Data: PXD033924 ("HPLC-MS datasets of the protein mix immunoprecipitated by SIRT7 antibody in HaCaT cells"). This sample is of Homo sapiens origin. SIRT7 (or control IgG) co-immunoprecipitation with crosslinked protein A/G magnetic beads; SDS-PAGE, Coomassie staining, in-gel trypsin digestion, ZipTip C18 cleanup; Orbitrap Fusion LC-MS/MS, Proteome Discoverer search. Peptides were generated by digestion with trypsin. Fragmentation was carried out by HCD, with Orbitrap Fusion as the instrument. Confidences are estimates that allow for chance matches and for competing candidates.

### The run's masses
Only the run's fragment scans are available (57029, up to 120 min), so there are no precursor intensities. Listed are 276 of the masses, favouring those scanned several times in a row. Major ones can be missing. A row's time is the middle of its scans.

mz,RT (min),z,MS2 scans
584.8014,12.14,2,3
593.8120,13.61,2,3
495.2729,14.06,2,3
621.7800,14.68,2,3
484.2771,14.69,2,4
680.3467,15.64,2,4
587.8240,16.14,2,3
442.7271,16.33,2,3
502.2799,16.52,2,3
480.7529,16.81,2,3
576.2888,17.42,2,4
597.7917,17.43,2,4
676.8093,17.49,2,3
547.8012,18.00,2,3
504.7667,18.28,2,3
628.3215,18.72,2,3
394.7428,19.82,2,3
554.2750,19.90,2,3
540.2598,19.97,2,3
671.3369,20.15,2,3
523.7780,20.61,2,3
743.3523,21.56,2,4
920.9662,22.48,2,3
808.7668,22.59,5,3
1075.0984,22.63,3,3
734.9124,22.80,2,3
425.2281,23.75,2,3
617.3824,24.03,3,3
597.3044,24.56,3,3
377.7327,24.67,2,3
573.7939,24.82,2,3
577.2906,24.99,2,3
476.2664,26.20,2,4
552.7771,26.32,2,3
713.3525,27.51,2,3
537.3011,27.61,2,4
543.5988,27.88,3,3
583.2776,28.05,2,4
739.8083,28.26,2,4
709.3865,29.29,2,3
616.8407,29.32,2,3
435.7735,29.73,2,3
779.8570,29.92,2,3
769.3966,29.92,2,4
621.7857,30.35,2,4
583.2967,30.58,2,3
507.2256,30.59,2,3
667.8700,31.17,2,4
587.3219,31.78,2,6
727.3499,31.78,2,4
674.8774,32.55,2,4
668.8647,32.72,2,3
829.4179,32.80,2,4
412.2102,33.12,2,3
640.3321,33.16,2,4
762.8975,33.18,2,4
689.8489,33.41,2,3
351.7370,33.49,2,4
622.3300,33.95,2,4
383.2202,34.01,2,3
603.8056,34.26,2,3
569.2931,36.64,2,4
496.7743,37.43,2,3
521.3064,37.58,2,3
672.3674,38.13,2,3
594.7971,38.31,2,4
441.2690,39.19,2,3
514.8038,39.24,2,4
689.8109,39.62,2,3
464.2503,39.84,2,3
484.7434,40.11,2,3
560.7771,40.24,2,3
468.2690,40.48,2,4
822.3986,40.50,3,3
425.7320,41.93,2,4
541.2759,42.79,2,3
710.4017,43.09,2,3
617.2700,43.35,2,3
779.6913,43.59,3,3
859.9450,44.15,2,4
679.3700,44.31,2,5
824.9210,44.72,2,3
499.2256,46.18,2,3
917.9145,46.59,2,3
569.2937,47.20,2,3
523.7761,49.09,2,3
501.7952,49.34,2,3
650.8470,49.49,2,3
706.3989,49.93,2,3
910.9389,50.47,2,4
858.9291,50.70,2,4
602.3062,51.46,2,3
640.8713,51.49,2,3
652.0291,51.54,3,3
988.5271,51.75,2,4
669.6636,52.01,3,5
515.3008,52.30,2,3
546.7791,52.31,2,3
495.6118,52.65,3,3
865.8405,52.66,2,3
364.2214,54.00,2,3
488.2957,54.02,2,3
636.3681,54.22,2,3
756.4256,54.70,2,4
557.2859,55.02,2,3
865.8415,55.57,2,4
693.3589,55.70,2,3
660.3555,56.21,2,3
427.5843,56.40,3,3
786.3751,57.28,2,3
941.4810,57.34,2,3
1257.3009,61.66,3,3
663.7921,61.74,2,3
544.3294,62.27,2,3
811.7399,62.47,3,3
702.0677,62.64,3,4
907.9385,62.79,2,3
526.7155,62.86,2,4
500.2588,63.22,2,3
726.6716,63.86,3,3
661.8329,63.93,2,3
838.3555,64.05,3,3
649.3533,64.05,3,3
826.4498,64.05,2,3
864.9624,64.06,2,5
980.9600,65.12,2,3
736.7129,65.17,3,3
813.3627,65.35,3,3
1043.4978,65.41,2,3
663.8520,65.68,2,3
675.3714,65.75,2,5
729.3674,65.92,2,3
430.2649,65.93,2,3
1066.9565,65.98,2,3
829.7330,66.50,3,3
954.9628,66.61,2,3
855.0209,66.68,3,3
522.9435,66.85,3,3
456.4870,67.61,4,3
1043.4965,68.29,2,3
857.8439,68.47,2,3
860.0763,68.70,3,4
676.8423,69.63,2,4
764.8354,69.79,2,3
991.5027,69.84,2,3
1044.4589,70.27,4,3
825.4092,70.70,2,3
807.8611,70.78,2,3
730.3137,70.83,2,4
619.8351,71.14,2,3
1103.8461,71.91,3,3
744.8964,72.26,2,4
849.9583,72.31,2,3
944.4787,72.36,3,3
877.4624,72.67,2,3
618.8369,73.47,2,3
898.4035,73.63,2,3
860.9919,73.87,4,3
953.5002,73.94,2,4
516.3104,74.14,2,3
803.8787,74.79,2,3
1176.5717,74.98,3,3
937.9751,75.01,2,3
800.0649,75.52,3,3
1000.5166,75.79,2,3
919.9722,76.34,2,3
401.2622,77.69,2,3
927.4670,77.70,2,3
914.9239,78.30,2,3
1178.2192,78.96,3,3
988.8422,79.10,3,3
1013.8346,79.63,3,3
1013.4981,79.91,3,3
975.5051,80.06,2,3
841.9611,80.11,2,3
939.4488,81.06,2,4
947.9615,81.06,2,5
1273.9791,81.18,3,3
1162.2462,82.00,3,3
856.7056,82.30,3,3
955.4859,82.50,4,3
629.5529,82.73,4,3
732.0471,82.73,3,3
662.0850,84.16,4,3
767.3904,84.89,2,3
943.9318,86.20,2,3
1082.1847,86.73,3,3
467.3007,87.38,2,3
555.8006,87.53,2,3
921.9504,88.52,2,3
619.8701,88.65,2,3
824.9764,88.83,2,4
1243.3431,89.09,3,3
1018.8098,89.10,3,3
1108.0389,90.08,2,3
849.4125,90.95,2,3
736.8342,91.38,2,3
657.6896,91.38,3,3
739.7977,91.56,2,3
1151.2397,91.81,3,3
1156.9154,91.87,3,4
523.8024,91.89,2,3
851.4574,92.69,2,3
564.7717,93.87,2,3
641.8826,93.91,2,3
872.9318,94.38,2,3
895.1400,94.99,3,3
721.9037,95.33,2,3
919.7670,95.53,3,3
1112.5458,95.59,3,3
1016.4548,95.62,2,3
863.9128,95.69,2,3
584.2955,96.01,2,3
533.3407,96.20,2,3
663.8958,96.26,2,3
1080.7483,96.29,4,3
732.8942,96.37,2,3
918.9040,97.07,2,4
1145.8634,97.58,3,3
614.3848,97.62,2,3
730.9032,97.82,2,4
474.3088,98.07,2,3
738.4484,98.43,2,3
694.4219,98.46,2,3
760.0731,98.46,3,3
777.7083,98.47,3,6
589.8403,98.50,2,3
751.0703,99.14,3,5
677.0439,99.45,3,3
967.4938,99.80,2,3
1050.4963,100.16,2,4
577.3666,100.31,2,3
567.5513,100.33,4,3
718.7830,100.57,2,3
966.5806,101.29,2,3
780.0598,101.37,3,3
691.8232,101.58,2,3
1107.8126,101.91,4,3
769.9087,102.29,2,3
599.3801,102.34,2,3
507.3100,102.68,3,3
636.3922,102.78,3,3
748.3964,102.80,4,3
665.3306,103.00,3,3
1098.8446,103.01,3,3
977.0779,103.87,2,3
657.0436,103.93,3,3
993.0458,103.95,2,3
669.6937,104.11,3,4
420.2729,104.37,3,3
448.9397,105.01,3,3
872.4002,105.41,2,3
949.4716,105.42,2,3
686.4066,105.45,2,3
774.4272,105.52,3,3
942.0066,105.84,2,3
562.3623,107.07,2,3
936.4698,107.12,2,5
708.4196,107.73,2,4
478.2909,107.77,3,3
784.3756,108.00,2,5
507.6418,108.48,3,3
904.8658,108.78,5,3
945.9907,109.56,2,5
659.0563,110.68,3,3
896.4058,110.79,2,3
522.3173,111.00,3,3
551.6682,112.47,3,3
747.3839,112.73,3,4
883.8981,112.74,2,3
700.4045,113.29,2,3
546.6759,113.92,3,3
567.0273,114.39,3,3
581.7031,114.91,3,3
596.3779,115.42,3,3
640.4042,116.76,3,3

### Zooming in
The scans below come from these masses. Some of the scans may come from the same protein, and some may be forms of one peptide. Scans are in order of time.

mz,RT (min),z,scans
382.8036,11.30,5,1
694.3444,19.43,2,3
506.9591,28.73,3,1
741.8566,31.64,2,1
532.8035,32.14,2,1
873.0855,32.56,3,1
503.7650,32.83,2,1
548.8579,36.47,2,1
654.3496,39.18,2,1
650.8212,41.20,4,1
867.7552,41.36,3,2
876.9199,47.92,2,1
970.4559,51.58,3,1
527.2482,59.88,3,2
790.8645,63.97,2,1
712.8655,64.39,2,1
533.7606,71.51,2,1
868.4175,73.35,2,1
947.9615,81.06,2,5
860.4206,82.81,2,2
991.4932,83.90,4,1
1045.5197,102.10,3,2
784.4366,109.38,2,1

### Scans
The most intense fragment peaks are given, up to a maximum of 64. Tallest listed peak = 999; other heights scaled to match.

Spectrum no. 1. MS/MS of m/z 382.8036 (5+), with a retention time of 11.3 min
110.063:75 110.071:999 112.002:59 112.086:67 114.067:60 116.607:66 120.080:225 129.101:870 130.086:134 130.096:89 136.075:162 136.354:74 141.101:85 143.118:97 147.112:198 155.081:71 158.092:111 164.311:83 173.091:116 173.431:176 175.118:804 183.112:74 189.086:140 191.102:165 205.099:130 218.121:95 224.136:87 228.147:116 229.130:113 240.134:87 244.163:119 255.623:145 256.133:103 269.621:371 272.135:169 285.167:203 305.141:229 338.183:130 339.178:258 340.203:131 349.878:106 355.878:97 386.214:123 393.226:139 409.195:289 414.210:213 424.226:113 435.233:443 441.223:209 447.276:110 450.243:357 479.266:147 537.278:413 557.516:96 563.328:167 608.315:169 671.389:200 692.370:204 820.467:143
Matched peaks: 175.12 (y1 +R), 338.18 (y2 +Y), 435.23 (y3 +P), 218.12 (y3^2), 563.33 (y4 +K), 692.37 (y5 +E), 820.47 (y6 +K), 479.27 (y7^2 +H), 158.09 (y1-NH3), 224.14 (b3-H2O), 143.12 (a2), 285.17 (int. GAR), 414.21 (int. GARE), 110.07 (Imm-H), 112.09 (Imm-R-NH3), 136.08 (Imm-Y)
Possible identities: {"IGAREPEEAHKEKPYR": "fairly high, 90%"}
From: Polynucleotide 5'-hydroxyl-kinase NOL9 (NOL9, Q5SY16)

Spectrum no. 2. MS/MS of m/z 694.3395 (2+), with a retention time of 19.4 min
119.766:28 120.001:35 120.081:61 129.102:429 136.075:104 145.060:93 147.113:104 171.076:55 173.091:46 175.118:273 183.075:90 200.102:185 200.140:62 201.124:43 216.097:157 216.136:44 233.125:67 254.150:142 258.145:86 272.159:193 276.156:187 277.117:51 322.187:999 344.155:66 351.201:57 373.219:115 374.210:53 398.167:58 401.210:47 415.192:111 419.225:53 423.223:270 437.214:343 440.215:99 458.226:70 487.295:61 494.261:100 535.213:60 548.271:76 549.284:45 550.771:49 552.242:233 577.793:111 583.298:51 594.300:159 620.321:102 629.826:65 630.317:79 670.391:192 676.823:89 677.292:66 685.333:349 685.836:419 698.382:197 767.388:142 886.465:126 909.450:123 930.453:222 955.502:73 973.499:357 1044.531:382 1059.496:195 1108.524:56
Matched peaks: 175.12 (y1 +R), 549.28 (y4 +DMK), 620.32 (y5 +A), 767.39 (y6 +F), 930.45 (y7 +Y), 1059.50 (y8 +E), 594.30 (y9^2 +K), 458.23 (b4), 183.08 (b2-H2O), 440.22 (b4-H2O), 173.09 (a2), 685.33 (precursor-H2O^2), 120.08 (Imm-F), 136.08 (Imm-Y), 685.84 (precursor-H2O^2 isotope)
Possible identities: {"EAKEYFADMKR": "high, 99%"}
From: DNA topoisomerase 2-alpha (TOP2A, P11388)

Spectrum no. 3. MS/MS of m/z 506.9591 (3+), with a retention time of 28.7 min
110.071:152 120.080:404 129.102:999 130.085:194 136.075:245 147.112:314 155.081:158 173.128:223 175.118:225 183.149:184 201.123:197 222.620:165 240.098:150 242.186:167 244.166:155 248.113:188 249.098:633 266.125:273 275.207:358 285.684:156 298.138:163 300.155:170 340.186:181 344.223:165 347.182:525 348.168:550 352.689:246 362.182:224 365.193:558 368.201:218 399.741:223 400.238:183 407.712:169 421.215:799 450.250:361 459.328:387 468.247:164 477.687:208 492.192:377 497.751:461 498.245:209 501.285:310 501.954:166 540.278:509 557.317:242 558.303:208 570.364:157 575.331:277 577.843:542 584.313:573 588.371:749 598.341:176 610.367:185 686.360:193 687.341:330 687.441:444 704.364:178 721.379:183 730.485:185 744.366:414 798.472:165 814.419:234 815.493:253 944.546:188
Matched peaks: 147.11 (y1 +K), 275.21 (y2 +K), 459.33 (y4 +AL), 588.37 (y5 +E), 687.44 (y6 +V), 344.22 (y6^2), 815.49 (y7 +Q), 944.55 (y8 +E), 577.84 (y10^2 +PL), 266.13 (b2 +QH), 365.19 (b3 +V), 575.33 (b5 +PL), 704.36 (b6 +E), 352.69 (b6^2), 129.10 (y1-H2O), 130.09 (y1-NH3), 570.36 (y5-H2O), 285.68 (y5-H2O^2), 798.47 (y7-NH3), 399.74 (y7-NH3^2), 248.11 (b2-H2O), 249.10 (b2-NH3), 347.18 (b3-H2O), 348.17 (b3-NH3), 222.62 (b4-H2O^2), 557.32 (b5-H2O), 558.30 (b5-NH3), 686.36 (b6-H2O), 687.34 (b6-NH3), 814.42 (b7-H2O), 407.71 (b7-H2O^2), 501.29 (precursor-NH3^3), 242.19 (int. LK), 300.16 (int. VEA), 340.19 (int. PLE), 468.25 (int. PLEQ), 110.07 (Imm-H)
Possible identities: {"QHVPLEQVEALKK": "high, 99%"}
From: Uveal autoantigen with coiled-coil domains and ankyrin repeats (UACA, Q9BZF9)

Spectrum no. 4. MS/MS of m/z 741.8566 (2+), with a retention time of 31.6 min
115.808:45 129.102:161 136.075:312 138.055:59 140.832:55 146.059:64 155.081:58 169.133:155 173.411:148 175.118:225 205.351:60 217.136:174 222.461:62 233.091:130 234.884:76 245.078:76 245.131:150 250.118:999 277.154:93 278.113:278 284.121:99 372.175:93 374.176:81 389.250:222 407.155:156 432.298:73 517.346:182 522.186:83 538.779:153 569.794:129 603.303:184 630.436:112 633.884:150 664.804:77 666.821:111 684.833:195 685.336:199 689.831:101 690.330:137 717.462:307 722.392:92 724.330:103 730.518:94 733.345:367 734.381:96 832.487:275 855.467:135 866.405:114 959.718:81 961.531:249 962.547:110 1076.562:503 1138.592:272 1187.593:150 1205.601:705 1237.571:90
Matched peaks: 175.12 (y1 +R), 389.25 (y3 +TL), 517.35 (y4 +K), 717.46 (y6 +SL), 832.49 (y7 +D), 961.53 (y8 +E), 1076.56 (y9 +D), 538.78 (y9^2), 1205.60 (y10 +E), 603.30 (y10^2), 684.83 (y11^2 +Y), 278.11 (b2 +NY), 407.16 (b3 +E), 522.19 (b4 +D), 1187.59 (y10-H2O), 250.12 (a2), 733.35 (precursor-NH3^2), 245.08 (int. ED), 136.08 (Imm-Y), 685.34 (y11^2 isotope)
Possible identities: {"NYEDEDSLKTLR": "high, 99%"}
From: DNA topoisomerase 2-alpha (TOP2A, P11388)

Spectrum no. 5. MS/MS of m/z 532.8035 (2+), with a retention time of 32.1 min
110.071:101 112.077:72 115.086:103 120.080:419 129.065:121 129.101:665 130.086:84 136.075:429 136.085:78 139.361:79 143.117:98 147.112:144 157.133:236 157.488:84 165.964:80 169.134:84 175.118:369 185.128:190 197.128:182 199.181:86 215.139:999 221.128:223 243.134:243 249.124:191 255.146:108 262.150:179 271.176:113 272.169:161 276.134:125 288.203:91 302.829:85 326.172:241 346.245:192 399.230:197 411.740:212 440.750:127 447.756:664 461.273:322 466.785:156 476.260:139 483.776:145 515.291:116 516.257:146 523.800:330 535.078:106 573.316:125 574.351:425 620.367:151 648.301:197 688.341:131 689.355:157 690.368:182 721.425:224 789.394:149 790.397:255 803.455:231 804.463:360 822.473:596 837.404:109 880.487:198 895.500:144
Matched peaks: 147.11 (y1 +K), 346.25 (y3 +AK), 461.27 (y4 +D), 574.35 (y5 +L), 721.43 (y6 +F), 822.47 (y7 +T), 411.74 (y7^2), 243.13 (b2 +EI), 790.40 (b7), 129.10 (y1-H2O), 130.09 (y1-NH3), 804.46 (y7-H2O), 326.17 (b3-H2O), 215.14 (a2), 523.80 (precursor-H2O^2), 120.08 (Imm-F)
Possible identities: {"EITFLDAKK": "high, 99%"}
From: Inverted formin-2 (INF2, Q27J81)

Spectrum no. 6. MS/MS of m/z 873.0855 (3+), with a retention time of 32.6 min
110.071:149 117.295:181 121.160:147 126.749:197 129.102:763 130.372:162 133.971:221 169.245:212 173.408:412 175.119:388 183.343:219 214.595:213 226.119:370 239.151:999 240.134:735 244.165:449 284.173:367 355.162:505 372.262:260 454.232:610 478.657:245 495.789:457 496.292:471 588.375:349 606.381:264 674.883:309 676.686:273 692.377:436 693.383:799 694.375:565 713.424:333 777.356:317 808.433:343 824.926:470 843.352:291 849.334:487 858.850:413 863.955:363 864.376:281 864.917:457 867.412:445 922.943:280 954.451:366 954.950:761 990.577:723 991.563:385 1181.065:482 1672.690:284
Matched peaks: 244.17 (y2 +PK), 372.26 (y3 +K), 693.38 (y6 +SFS), 990.58 (y9 +PSI), 495.79 (y9^2), 777.36 (y14^2), 954.45 (y17^2 +PQE), 1181.07 (y21^2), 129.10 (y1-H2O), 239.15 (b2-H2O), 240.13 (b2-NH3), 692.38 (b6-H2O), 867.41 (precursor-NH3^3), 355.16 (int. PQE), 454.23 (int. PQEV), 496.29 (y9^2 isotope), 954.95 (y17^2 isotope)
Possible identities: {"QKPQEVPQEN[+0.9840]GM[+15.9949]EDPSISFSKPK": "medium, 75%"}
From: Nucleolar protein 56 (NOP56, O00567), if the peptide is right

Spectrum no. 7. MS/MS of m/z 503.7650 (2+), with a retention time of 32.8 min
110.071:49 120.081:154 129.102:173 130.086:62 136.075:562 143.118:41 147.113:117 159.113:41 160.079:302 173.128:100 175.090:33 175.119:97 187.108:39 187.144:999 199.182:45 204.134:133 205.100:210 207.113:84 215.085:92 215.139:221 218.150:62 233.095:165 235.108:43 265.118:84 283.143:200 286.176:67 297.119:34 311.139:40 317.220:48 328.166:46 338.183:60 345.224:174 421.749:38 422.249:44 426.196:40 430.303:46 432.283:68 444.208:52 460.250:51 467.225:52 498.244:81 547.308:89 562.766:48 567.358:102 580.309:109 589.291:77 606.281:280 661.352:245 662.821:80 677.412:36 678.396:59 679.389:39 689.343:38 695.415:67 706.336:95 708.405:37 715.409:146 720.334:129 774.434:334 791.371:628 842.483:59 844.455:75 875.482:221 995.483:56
Matched peaks: 147.11 (y1 +K), 218.15 (y2 +A), 432.28 (y4 +TL), 547.31 (y5 +D), 661.35 (y6 +N), 774.43 (y7 +L), 875.48 (y8 +T), 233.10 (b2 +MT), 129.10 (y1-H2O), 130.09 (y1-NH3), 215.09 (b2-H2O), 328.17 (b3-H2O), 205.10 (a2), 286.18 (int. TLA), 444.21 (int. TLND)
Possible identities: {"MTLNDTLAK": "high, 99%"}
From: Uveal autoantigen with coiled-coil domains and ankyrin repeats (UACA, Q9BZF9)
Probably mixed in: YFQHLLGK [z=2] - 204.13 (y2), 311.14 (b2), 317.22 (y3), 430.30 (y4), 567.36 (y5), 689.34 (b5), 695.42 (y6), 842.48 (y7)

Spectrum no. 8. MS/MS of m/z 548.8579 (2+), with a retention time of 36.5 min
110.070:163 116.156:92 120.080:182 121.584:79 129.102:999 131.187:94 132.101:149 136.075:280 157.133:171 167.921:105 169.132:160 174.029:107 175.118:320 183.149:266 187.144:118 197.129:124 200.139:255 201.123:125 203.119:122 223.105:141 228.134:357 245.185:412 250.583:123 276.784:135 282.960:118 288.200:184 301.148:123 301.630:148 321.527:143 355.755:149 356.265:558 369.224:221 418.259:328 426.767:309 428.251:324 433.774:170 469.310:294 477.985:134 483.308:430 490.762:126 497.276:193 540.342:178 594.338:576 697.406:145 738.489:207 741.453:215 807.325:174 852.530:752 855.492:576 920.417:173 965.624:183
Matched peaks: 132.10 (y1 +I), 245.19 (y2 +I), 738.49 (b7), 852.53 (b8 +N), 426.77 (b8^2), 965.62 (b9 +I), 483.31 (b9^2), 418.26 (b8-NH3^2), 540.34 (precursor-NH3^2)
Possible identities: {"KKPTAIVNII": "fairly high, 90%"}
From: Protein ZNF365 (ZNF365, Q70YC5)

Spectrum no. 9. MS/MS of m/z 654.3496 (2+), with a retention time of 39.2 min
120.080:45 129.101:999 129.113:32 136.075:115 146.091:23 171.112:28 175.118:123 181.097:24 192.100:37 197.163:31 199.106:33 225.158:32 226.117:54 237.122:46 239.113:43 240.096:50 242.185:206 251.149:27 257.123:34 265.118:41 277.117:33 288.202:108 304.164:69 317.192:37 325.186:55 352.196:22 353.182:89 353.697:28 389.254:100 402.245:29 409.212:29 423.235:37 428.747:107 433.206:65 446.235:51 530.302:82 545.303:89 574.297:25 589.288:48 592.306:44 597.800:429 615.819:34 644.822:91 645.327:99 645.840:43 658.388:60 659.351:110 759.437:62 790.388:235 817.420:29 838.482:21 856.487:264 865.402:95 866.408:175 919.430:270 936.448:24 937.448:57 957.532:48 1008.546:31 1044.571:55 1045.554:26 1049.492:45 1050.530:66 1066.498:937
Matched peaks: 175.12 (y1 +R), 288.20 (y2 +L), 919.43 (y7), 1066.50 (y8 +F), 597.80 (y9^2 +K), 242.19 (b2 +LK), 389.25 (b3 +F), 1049.49 (y8-NH3), 589.29 (y9-NH3^2), 225.16 (b2-NH3), 645.33 (precursor-H2O^2), 645.84 (precursor-NH3^2), 120.08 (Imm-F), 129.11 (Imm-R)
Possible identities: {"LKFWDMAQLR": "fairly high, 95%"}
From: WD repeat-containing protein 55 (WDR55, Q9H6Y2)

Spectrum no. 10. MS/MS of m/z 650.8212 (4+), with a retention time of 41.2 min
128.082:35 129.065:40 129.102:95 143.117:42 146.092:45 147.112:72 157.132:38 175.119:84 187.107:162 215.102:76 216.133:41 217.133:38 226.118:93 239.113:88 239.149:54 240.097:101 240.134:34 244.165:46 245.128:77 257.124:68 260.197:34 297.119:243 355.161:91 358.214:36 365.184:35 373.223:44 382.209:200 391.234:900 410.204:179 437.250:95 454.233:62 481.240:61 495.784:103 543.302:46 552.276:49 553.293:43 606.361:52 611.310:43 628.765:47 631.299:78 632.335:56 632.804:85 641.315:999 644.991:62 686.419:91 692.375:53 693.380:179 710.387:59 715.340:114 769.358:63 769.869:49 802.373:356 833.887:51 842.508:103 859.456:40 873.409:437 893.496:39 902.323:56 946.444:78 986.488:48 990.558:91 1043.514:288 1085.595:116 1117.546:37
Matched peaks: 147.11 (y1 +K), 244.17 (y2 +P), 606.36 (y5 +FSK), 693.38 (y6 +S), 893.50 (y8 +SI), 990.56 (y9 +P), 495.78 (y9^2), 553.29 (y10^2 +D), 611.31 (b5), 710.39 (b6 +V), 129.10 (y1-H2O), 986.49 (y18-H2O^2), 239.15 (b2-H2O), 240.13 (b2-NH3), 692.38 (b6-H2O)
Possible identities: {"QKPQEVPQENGMEDPSISFSKPK": "fairly high, 90%"}
From: Nucleolar protein 56 (NOP56, O00567)
Probably mixed in: QQGLASYDYVR [z=2] - 175.12 (y1), 257.12 (b2), 437.25 (y3), 552.28 (y4), 715.34 (y5), 802.37 (y6), 873.41 (y7), 1043.51 (y9)

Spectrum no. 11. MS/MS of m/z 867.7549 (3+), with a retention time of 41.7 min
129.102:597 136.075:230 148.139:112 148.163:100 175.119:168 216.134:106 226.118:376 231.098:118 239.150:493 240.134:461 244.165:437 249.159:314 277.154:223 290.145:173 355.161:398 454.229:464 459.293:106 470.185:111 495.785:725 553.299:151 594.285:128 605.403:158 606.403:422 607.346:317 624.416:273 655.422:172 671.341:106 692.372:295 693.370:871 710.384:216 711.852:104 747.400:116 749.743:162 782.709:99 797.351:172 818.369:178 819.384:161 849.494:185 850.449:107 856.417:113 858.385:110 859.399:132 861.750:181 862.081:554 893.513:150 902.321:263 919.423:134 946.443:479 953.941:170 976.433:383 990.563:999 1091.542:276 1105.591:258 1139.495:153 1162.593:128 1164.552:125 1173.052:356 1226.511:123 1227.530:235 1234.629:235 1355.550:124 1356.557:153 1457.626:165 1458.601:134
Compared with scan 10, the neutral mass is about 0.99 Da heavier. Recurring here: scan 10's b6, y2, y8, y9, y9^2 and y10^2.
Matched peaks: 244.17 (y2 +PK), 459.29 (y4 +SK), 893.51 (y8), 990.56 (y9 +P), 495.79 (y9^2), 1105.59 (y10 +D), 553.30 (y10^2), 1234.63 (y11 +E), 711.85 (y13^2 +GM), 946.44 (y17^2), 1173.05 (y21^2), 710.38 (b6), 129.10 (y1-H2O), 239.15 (b2-H2O), 240.13 (b2-NH3), 594.29 (b5-NH3), 692.37 (b6-H2O), 797.35 (b14-H2O^2), 861.75 (precursor-H2O^3), 862.08 (precursor-NH3^3), 216.13 (int. SK), 226.12 (int. PQ), 355.16 (int. PQE), 454.23 (int. PQEV), 470.19 (int. PQEN[+0.9840])
Possible identities: {"QKPQEVPQEN[+0.9840]GMEDPSISFSKPK": "fairly high, 85%"}
From: Nucleolar protein 56 (NOP56, O00567)

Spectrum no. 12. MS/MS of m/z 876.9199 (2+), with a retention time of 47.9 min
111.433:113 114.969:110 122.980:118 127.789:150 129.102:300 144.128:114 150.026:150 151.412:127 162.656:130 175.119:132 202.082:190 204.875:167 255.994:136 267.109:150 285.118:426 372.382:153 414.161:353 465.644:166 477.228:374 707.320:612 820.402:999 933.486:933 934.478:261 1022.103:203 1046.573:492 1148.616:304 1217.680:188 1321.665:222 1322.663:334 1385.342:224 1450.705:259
Matched peaks: 477.23 (y5), 707.32 (y7 +TE), 820.40 (y8 +L), 933.49 (y9 +I), 1046.57 (y10 +L), 1321.67 (y12 +C[+71.0371]T), 1450.71 (y13 +E), 202.08 (b2 +NS), 129.10 (y1-H2O), 285.12 (b3-H2O), 414.16 (b4-H2O), 1322.66 (y12 isotope)
Possible identities: {"NSTEC[+71.0371]TLILTEGDSAK": "fairly high, 90%"}
From: DNA topoisomerase 2-alpha (TOP2A, P11388)

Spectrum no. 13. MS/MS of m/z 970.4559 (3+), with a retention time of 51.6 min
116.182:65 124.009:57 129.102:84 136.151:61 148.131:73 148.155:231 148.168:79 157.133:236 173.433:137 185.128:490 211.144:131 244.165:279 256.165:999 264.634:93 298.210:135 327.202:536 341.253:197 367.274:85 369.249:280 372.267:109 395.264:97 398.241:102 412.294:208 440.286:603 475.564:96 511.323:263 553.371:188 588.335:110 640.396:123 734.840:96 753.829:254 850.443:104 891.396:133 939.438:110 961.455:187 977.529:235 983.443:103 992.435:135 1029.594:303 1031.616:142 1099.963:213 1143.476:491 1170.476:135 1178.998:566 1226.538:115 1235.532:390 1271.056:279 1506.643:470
Matched peaks: 244.17 (y2 +PK), 372.27 (y3 +K), 588.34 (y5 +SE), 1506.64 (y12), 753.83 (y12^2), 891.40 (y15^2 +SST), 1099.96 (y19^2), 1143.48 (y20^2 +S), 1179.00 (y21^2 +A), 1235.53 (y22^2 +L), 1271.06 (y23^2 +A), 185.13 (b2 +LA), 256.17 (b3 +A), 369.25 (b4 +L), 440.29 (b5 +A), 553.37 (b6 +L), 129.10 (y1-H2O), 1170.48 (y21-NH3^2), 1226.54 (y22-H2O^2), 157.13 (a2), 341.25 (a4), 412.29 (a5), 298.21 (int. LAL), 327.20 (int. AALA)
Possible identities: {"LAALALASSENSSSTPEEC[+71.0371]EEMSEKPK": "fairly high, 90%"}
From: Nucleolar protein 56 (NOP56, O00567)

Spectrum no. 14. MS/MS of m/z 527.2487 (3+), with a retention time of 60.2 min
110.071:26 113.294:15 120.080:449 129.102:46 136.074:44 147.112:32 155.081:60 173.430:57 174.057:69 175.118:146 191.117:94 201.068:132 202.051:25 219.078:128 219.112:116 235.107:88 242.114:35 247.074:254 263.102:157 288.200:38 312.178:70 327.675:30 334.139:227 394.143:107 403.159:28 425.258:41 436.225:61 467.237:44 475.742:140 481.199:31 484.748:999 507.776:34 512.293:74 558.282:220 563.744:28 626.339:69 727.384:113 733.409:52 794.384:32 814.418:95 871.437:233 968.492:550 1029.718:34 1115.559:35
Matched peaks: 175.12 (y1 +R), 312.18 (y2 +H), 425.26 (y3 +L), 512.29 (y4 +S), 626.34 (y5 +N), 727.38 (y6 +T), 814.42 (y7 +S), 871.44 (y8 +G), 436.23 (y8^2), 968.49 (y9 +P), 484.75 (y9^2), 1115.56 (y10 +F), 558.28 (y10^2), 247.07 (b2 +MD), 394.14 (b3 +F), 475.74 (y9-H2O^2), 219.08 (a2), 155.08 (int. PG), 191.12 (int. FA-CO), 219.11 (int. FA), 235.11 (int. DF-CO), 242.11 (int. PGS), 263.10 (int. DF), 334.14 (int. DFA), 110.07 (Imm-H), 120.08 (Imm-F)
Possible identities: {"MDFAFPGSTNSLHR": "high, 99%"}
From: Integrin beta-4 (ITGB4, P16144)

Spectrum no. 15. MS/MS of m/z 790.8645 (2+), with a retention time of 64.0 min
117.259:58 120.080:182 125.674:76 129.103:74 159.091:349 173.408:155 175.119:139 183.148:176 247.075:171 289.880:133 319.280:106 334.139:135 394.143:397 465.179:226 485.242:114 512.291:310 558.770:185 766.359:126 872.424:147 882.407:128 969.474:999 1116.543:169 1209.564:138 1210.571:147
Relative to scan 14, this peptide measures about 0.99 Da heavier. The peaks in common include that scan's b2, b3, y1 and y4. Moved by the same mass, divided by the ion's charge: scan 14's y8 to 872.42, y9 to 969.47, y9^2 to 485.24, y10 to 1116.54, y10^2 to 558.77.
Matched peaks: 175.12 (y1 +R), 512.29 (y4 +SLH), 872.42 (y8), 969.47 (y9 +P), 485.24 (y9^2), 1116.54 (y10 +F), 558.77 (y10^2), 247.08 (b2 +MD), 394.14 (b3 +F), 465.18 (b4 +A), 334.14 (int. DFA), 120.08 (Imm-F)
Possible identities: {"MDFAFPGSTN[+0.9840]SLHR": "fairly high, 95%"}
From: Integrin beta-4 (ITGB4, P16144)

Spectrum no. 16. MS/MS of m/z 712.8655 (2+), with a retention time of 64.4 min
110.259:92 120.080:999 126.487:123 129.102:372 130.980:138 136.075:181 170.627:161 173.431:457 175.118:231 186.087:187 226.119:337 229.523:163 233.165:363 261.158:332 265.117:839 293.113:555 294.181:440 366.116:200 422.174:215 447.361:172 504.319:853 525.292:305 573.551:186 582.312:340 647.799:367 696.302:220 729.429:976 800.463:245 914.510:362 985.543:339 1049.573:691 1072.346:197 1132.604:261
Matched peaks: 294.18 (y2 +FK), 504.32 (y4 +PI), 729.43 (y6 +PQ), 800.46 (y7 +A), 914.51 (y8 +N), 985.54 (y9 +A), 1132.60 (y10 +F), 293.11 (b2 +EY), 696.30 (b6), 129.10 (y1-H2O), 422.17 (b3-H2O), 265.12 (a2), 186.09 (int. AN), 226.12 (int. PQ), 233.17 (int. IF-CO), 261.16 (int. IF), 120.08 (Imm-F), 136.08 (Imm-Y)
Possible identities: {"EYFANAPQPIFK": "high, 99%"}
From: RNA helicase aquarius (AQR, O60306)

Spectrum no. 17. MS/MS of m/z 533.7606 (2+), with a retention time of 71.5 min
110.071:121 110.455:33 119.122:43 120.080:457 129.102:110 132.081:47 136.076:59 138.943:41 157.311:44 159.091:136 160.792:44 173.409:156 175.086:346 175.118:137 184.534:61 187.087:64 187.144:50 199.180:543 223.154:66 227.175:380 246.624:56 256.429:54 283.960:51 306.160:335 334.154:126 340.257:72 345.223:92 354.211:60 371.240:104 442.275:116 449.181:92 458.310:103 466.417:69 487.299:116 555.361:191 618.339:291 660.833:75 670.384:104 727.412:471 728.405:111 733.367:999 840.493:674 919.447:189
Matched peaks: 175.12 (y1 +R), 487.30 (y4 +AQL), 618.34 (y5 +M), 733.37 (y6 +D), 919.45 (y7 +W), 334.15 (b2 +FW), 449.18 (b3 +D), 306.16 (a2), 120.08 (Imm-F), 159.09 (Imm-W)
Possible identities: {"FWDMAQLR": "high, 99%"}
From: WD repeat-containing protein 55 (WDR55, Q9H6Y2)

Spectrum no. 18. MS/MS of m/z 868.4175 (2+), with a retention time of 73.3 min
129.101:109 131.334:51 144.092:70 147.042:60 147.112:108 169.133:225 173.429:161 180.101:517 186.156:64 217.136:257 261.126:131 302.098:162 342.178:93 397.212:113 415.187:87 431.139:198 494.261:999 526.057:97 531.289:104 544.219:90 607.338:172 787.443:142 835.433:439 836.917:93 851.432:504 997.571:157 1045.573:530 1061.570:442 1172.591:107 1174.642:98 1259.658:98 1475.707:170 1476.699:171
Matched peaks: 147.11 (y1 +K), 397.21 (y3 +SY), 494.26 (y4 +P), 607.34 (y5 +L), 835.43 (y7 +PM), 1045.57 (y9 +PL), 1475.71 (y13), 261.13 (b2 +LM[+15.9949]), 129.10 (y1-H2O), 302.10 (int. DGE), 431.14 (int. DGEE), 1476.70 (y13 isotope)
Possible identities: {"LM[+15.9949]DGEEPLPMLPSYK": "fairly high, 95%"}
From: DNA topoisomerase 2-alpha (TOP2A, P11388)

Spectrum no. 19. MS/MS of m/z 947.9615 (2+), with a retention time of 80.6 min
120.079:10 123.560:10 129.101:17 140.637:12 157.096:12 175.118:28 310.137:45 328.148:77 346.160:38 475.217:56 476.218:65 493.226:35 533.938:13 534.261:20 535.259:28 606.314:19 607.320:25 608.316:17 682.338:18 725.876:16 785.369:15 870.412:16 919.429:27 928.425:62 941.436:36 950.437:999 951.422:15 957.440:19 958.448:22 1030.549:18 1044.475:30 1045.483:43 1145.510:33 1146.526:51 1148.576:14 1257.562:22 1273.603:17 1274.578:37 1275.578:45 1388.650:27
Matched peaks: 175.12 (y1 +R), 608.32 (y5), 958.45 (b8), 1045.48 (b9 +S), 1388.65 (b12 +ELT), 682.34 (y12-NH3^2), 941.44 (b8-NH3), 120.08 (Imm-F)
Possible identities: {"KEQEKEAN[+0.9840]SELTQGFR": "low, 45%", "KEQ[+0.9840]EKEANSELTQGFR": "very low, 30%"}
These differ only in where the modification sits.
From: Leucine-rich repeat transmembrane protein CCDC168 (CCDC168, Q8NDH2), if the peptide is right

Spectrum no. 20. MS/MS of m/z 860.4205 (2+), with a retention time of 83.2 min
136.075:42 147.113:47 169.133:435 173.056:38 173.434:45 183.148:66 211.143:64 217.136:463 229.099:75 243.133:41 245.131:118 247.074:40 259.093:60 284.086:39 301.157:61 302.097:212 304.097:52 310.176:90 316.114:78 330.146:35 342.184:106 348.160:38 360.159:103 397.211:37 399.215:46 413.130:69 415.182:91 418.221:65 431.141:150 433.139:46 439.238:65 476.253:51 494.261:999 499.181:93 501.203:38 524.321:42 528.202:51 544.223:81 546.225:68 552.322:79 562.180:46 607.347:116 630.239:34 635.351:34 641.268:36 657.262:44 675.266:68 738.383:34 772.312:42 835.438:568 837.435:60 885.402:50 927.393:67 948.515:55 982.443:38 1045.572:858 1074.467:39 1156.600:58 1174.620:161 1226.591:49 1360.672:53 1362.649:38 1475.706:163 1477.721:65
Relative to scan 18, the neutral mass is about 15.99 Da lighter. Shared peaks include that scan's y1, y3, y4, y5, y7, y9 and y13. Shifted by that mass: that scan's b2 to 245.13.
Matched peaks: 147.11 (y1 +K), 310.18 (y2 +Y), 397.21 (y3 +S), 494.26 (y4 +P), 607.35 (y5 +L), 738.38 (y6 +M), 835.44 (y7 +P), 418.22 (y7^2), 948.52 (y8 +L), 1045.57 (y9 +P), 1174.62 (y10 +E), 1360.67 (y12 +GE), 1475.71 (y13 +D), 245.13 (b2 +LM), 360.16 (b3 +D), 546.23 (b5 +GE), 675.27 (b6 +E), 772.31 (b7 +P), 885.40 (b8 +L), 982.44 (b9 +P), 1226.59 (b11 +ML), 476.25 (y4-H2O), 1156.60 (y10-H2O), 657.26 (b6-H2O), 217.14 (a2), 173.06 (int. DG), 183.15 (int. PL-CO), 211.14 (int. PL), 229.10 (int. PM), 247.07 (int. MD), 259.09 (int. EE), 284.09 (int. DGE-H2O), 302.10 (int. DGE), 304.10 (int. MDG), 316.11 (int. GEE), 342.18 (int. LPM), 431.14 (int. DGEE), 433.14 (int. MDGE), 439.24 (int. PLPM), 552.32 (int. PLPML), 136.08 (Imm-Y)
Possible identities: {"LMDGEEPLPMLPSYK": "high, 99%"}
From: DNA topoisomerase 2-alpha (TOP2A, P11388)

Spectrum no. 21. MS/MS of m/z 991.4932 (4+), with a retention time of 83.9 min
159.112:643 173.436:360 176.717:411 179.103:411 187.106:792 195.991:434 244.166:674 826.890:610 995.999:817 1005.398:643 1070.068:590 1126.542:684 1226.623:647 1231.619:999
Matched peaks: 244.17 (y2 +PK), 996.00 (y18^2), 1126.54 (y21^2 +SSS), 1231.62 (y23^2 +PL), 187.11 (b2 +SV), 159.11 (a2)
Possible identities: {"SVVSDLEADDVKGSVPLSSSPPATHFPDETEITN[+0.9840]PVPK": "low, 45%"}
From: DNA topoisomerase 2-alpha (TOP2A, P11388), if the peptide is right

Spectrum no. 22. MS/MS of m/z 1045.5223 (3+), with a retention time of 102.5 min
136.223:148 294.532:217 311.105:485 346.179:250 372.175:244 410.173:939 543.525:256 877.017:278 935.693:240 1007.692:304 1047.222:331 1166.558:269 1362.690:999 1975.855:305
Matched peaks: 1362.69 (y25^2), 311.11 (b2 +M[+15.9949]Y), 410.17 (b3 +V), 346.18 (b3-CH4SO)
Possible identities: {"M[+15.9949]YVPALIFGQLLTSSNYDDDEKKVTGGR isolated at M+1": "low, 60%"}
From: DNA topoisomerase 2-alpha (TOP2A, P11388), if the peptide is right

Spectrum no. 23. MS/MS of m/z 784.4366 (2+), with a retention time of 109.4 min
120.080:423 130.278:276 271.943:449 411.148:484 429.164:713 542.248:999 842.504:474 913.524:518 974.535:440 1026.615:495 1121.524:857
Matched peaks: 842.50 (y7), 1026.62 (y9 +LA), 429.16 (b4), 542.25 (b5 +I), 411.15 (b4-H2O)
Possible identities: {"[-17.0265]-QTSEILAVQNLLQK": "low, 60%"}
From: Uveal autoantigen with coiled-coil domains and ankyrin repeats (UACA, Q9BZF9), if the peptide is right

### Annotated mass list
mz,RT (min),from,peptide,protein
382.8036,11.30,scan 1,IGAREPEEAHKEKPYR,NOL9
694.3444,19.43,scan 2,EAKEYFADMKR,TOP2A
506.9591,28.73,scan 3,QHVPLEQVEALKK,UACA
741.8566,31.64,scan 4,NYEDEDSLKTLR,TOP2A
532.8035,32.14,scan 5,EITFLDAKK,INF2
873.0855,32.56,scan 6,QKPQEVPQEN[+0.9840]GM[+15.9949]EDPSISFSKPK (uncertain),"NOP56, if the peptide is right"
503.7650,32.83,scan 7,MTLNDTLAK,UACA
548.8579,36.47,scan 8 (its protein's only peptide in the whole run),KKPTAIVNII,ZNF365 (rests on one peptide)
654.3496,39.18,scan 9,LKFWDMAQLR,WDR55
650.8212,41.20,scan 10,QKPQEVPQENGMEDPSISFSKPK,NOP56
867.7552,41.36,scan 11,QKPQEVPQEN[+0.9840]GMEDPSISFSKPK,NOP56
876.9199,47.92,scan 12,NSTEC[+71.0371]TLILTEGDSAK,TOP2A
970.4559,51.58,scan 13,LAALALASSENSSSTPEEC[+71.0371]EEMSEKPK,NOP56
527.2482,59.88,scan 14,MDFAFPGSTNSLHR,ITGB4
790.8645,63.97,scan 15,MDFAFPGSTN[+0.9840]SLHR,ITGB4
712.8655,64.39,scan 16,EYFANAPQPIFK,AQR
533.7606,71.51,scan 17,FWDMAQLR,WDR55
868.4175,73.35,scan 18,LM[+15.9949]DGEEPLPMLPSYK,TOP2A
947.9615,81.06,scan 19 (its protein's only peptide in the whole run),KEQEKEAN[+0.9840]SELTQGFR (only a guess),"CCDC168, if the peptide is right (rests on one peptide)"
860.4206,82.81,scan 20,LMDGEEPLPMLPSYK,TOP2A
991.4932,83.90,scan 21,SVVSDLEADDVKGSVPLSSSPPATHFPDETEITN[+0.9840]PVPK (only a guess),"TOP2A, if the peptide is right"
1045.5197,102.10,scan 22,M[+15.9949]YVPALIFGQLLTSSNYDDDEKKVTGGR isolated at M+1 (uncertain),"TOP2A, if the peptide is right"
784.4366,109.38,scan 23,[-17.0265]-QTSEILAVQNLLQK (uncertain),"UACA, if the peptide is right"

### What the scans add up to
- Scans 2, 4, 12, 18 and 20: 4 peptides of DNA topoisomerase 2-alpha (TOP2A, P11388). These scans cover residues 451-466, 521-532, 623-633 and 879-893 of its 1531 residues. Scans 21 and 22 may belong here too.
- Scans 3 and 7: 2 peptides of Uveal autoantigen with coiled-coil domains and ankyrin repeats (UACA, Q9BZF9). These scans cover residues 870-878 and 1110-1122 of its 1416 residues. Scan 23 may belong here too.
- Scans 9 and 17: 2 peptides of WD repeat-containing protein 55 (WDR55, Q9H6Y2). These scans cover residues 319-328 of its 383 residues.
- Scans 10, 11 and 13: 2 peptides of Nucleolar protein 56 (NOP56, O00567). These scans cover residues 454-480 and 485-507 of its 594 residues. Scan 6 may belong here too.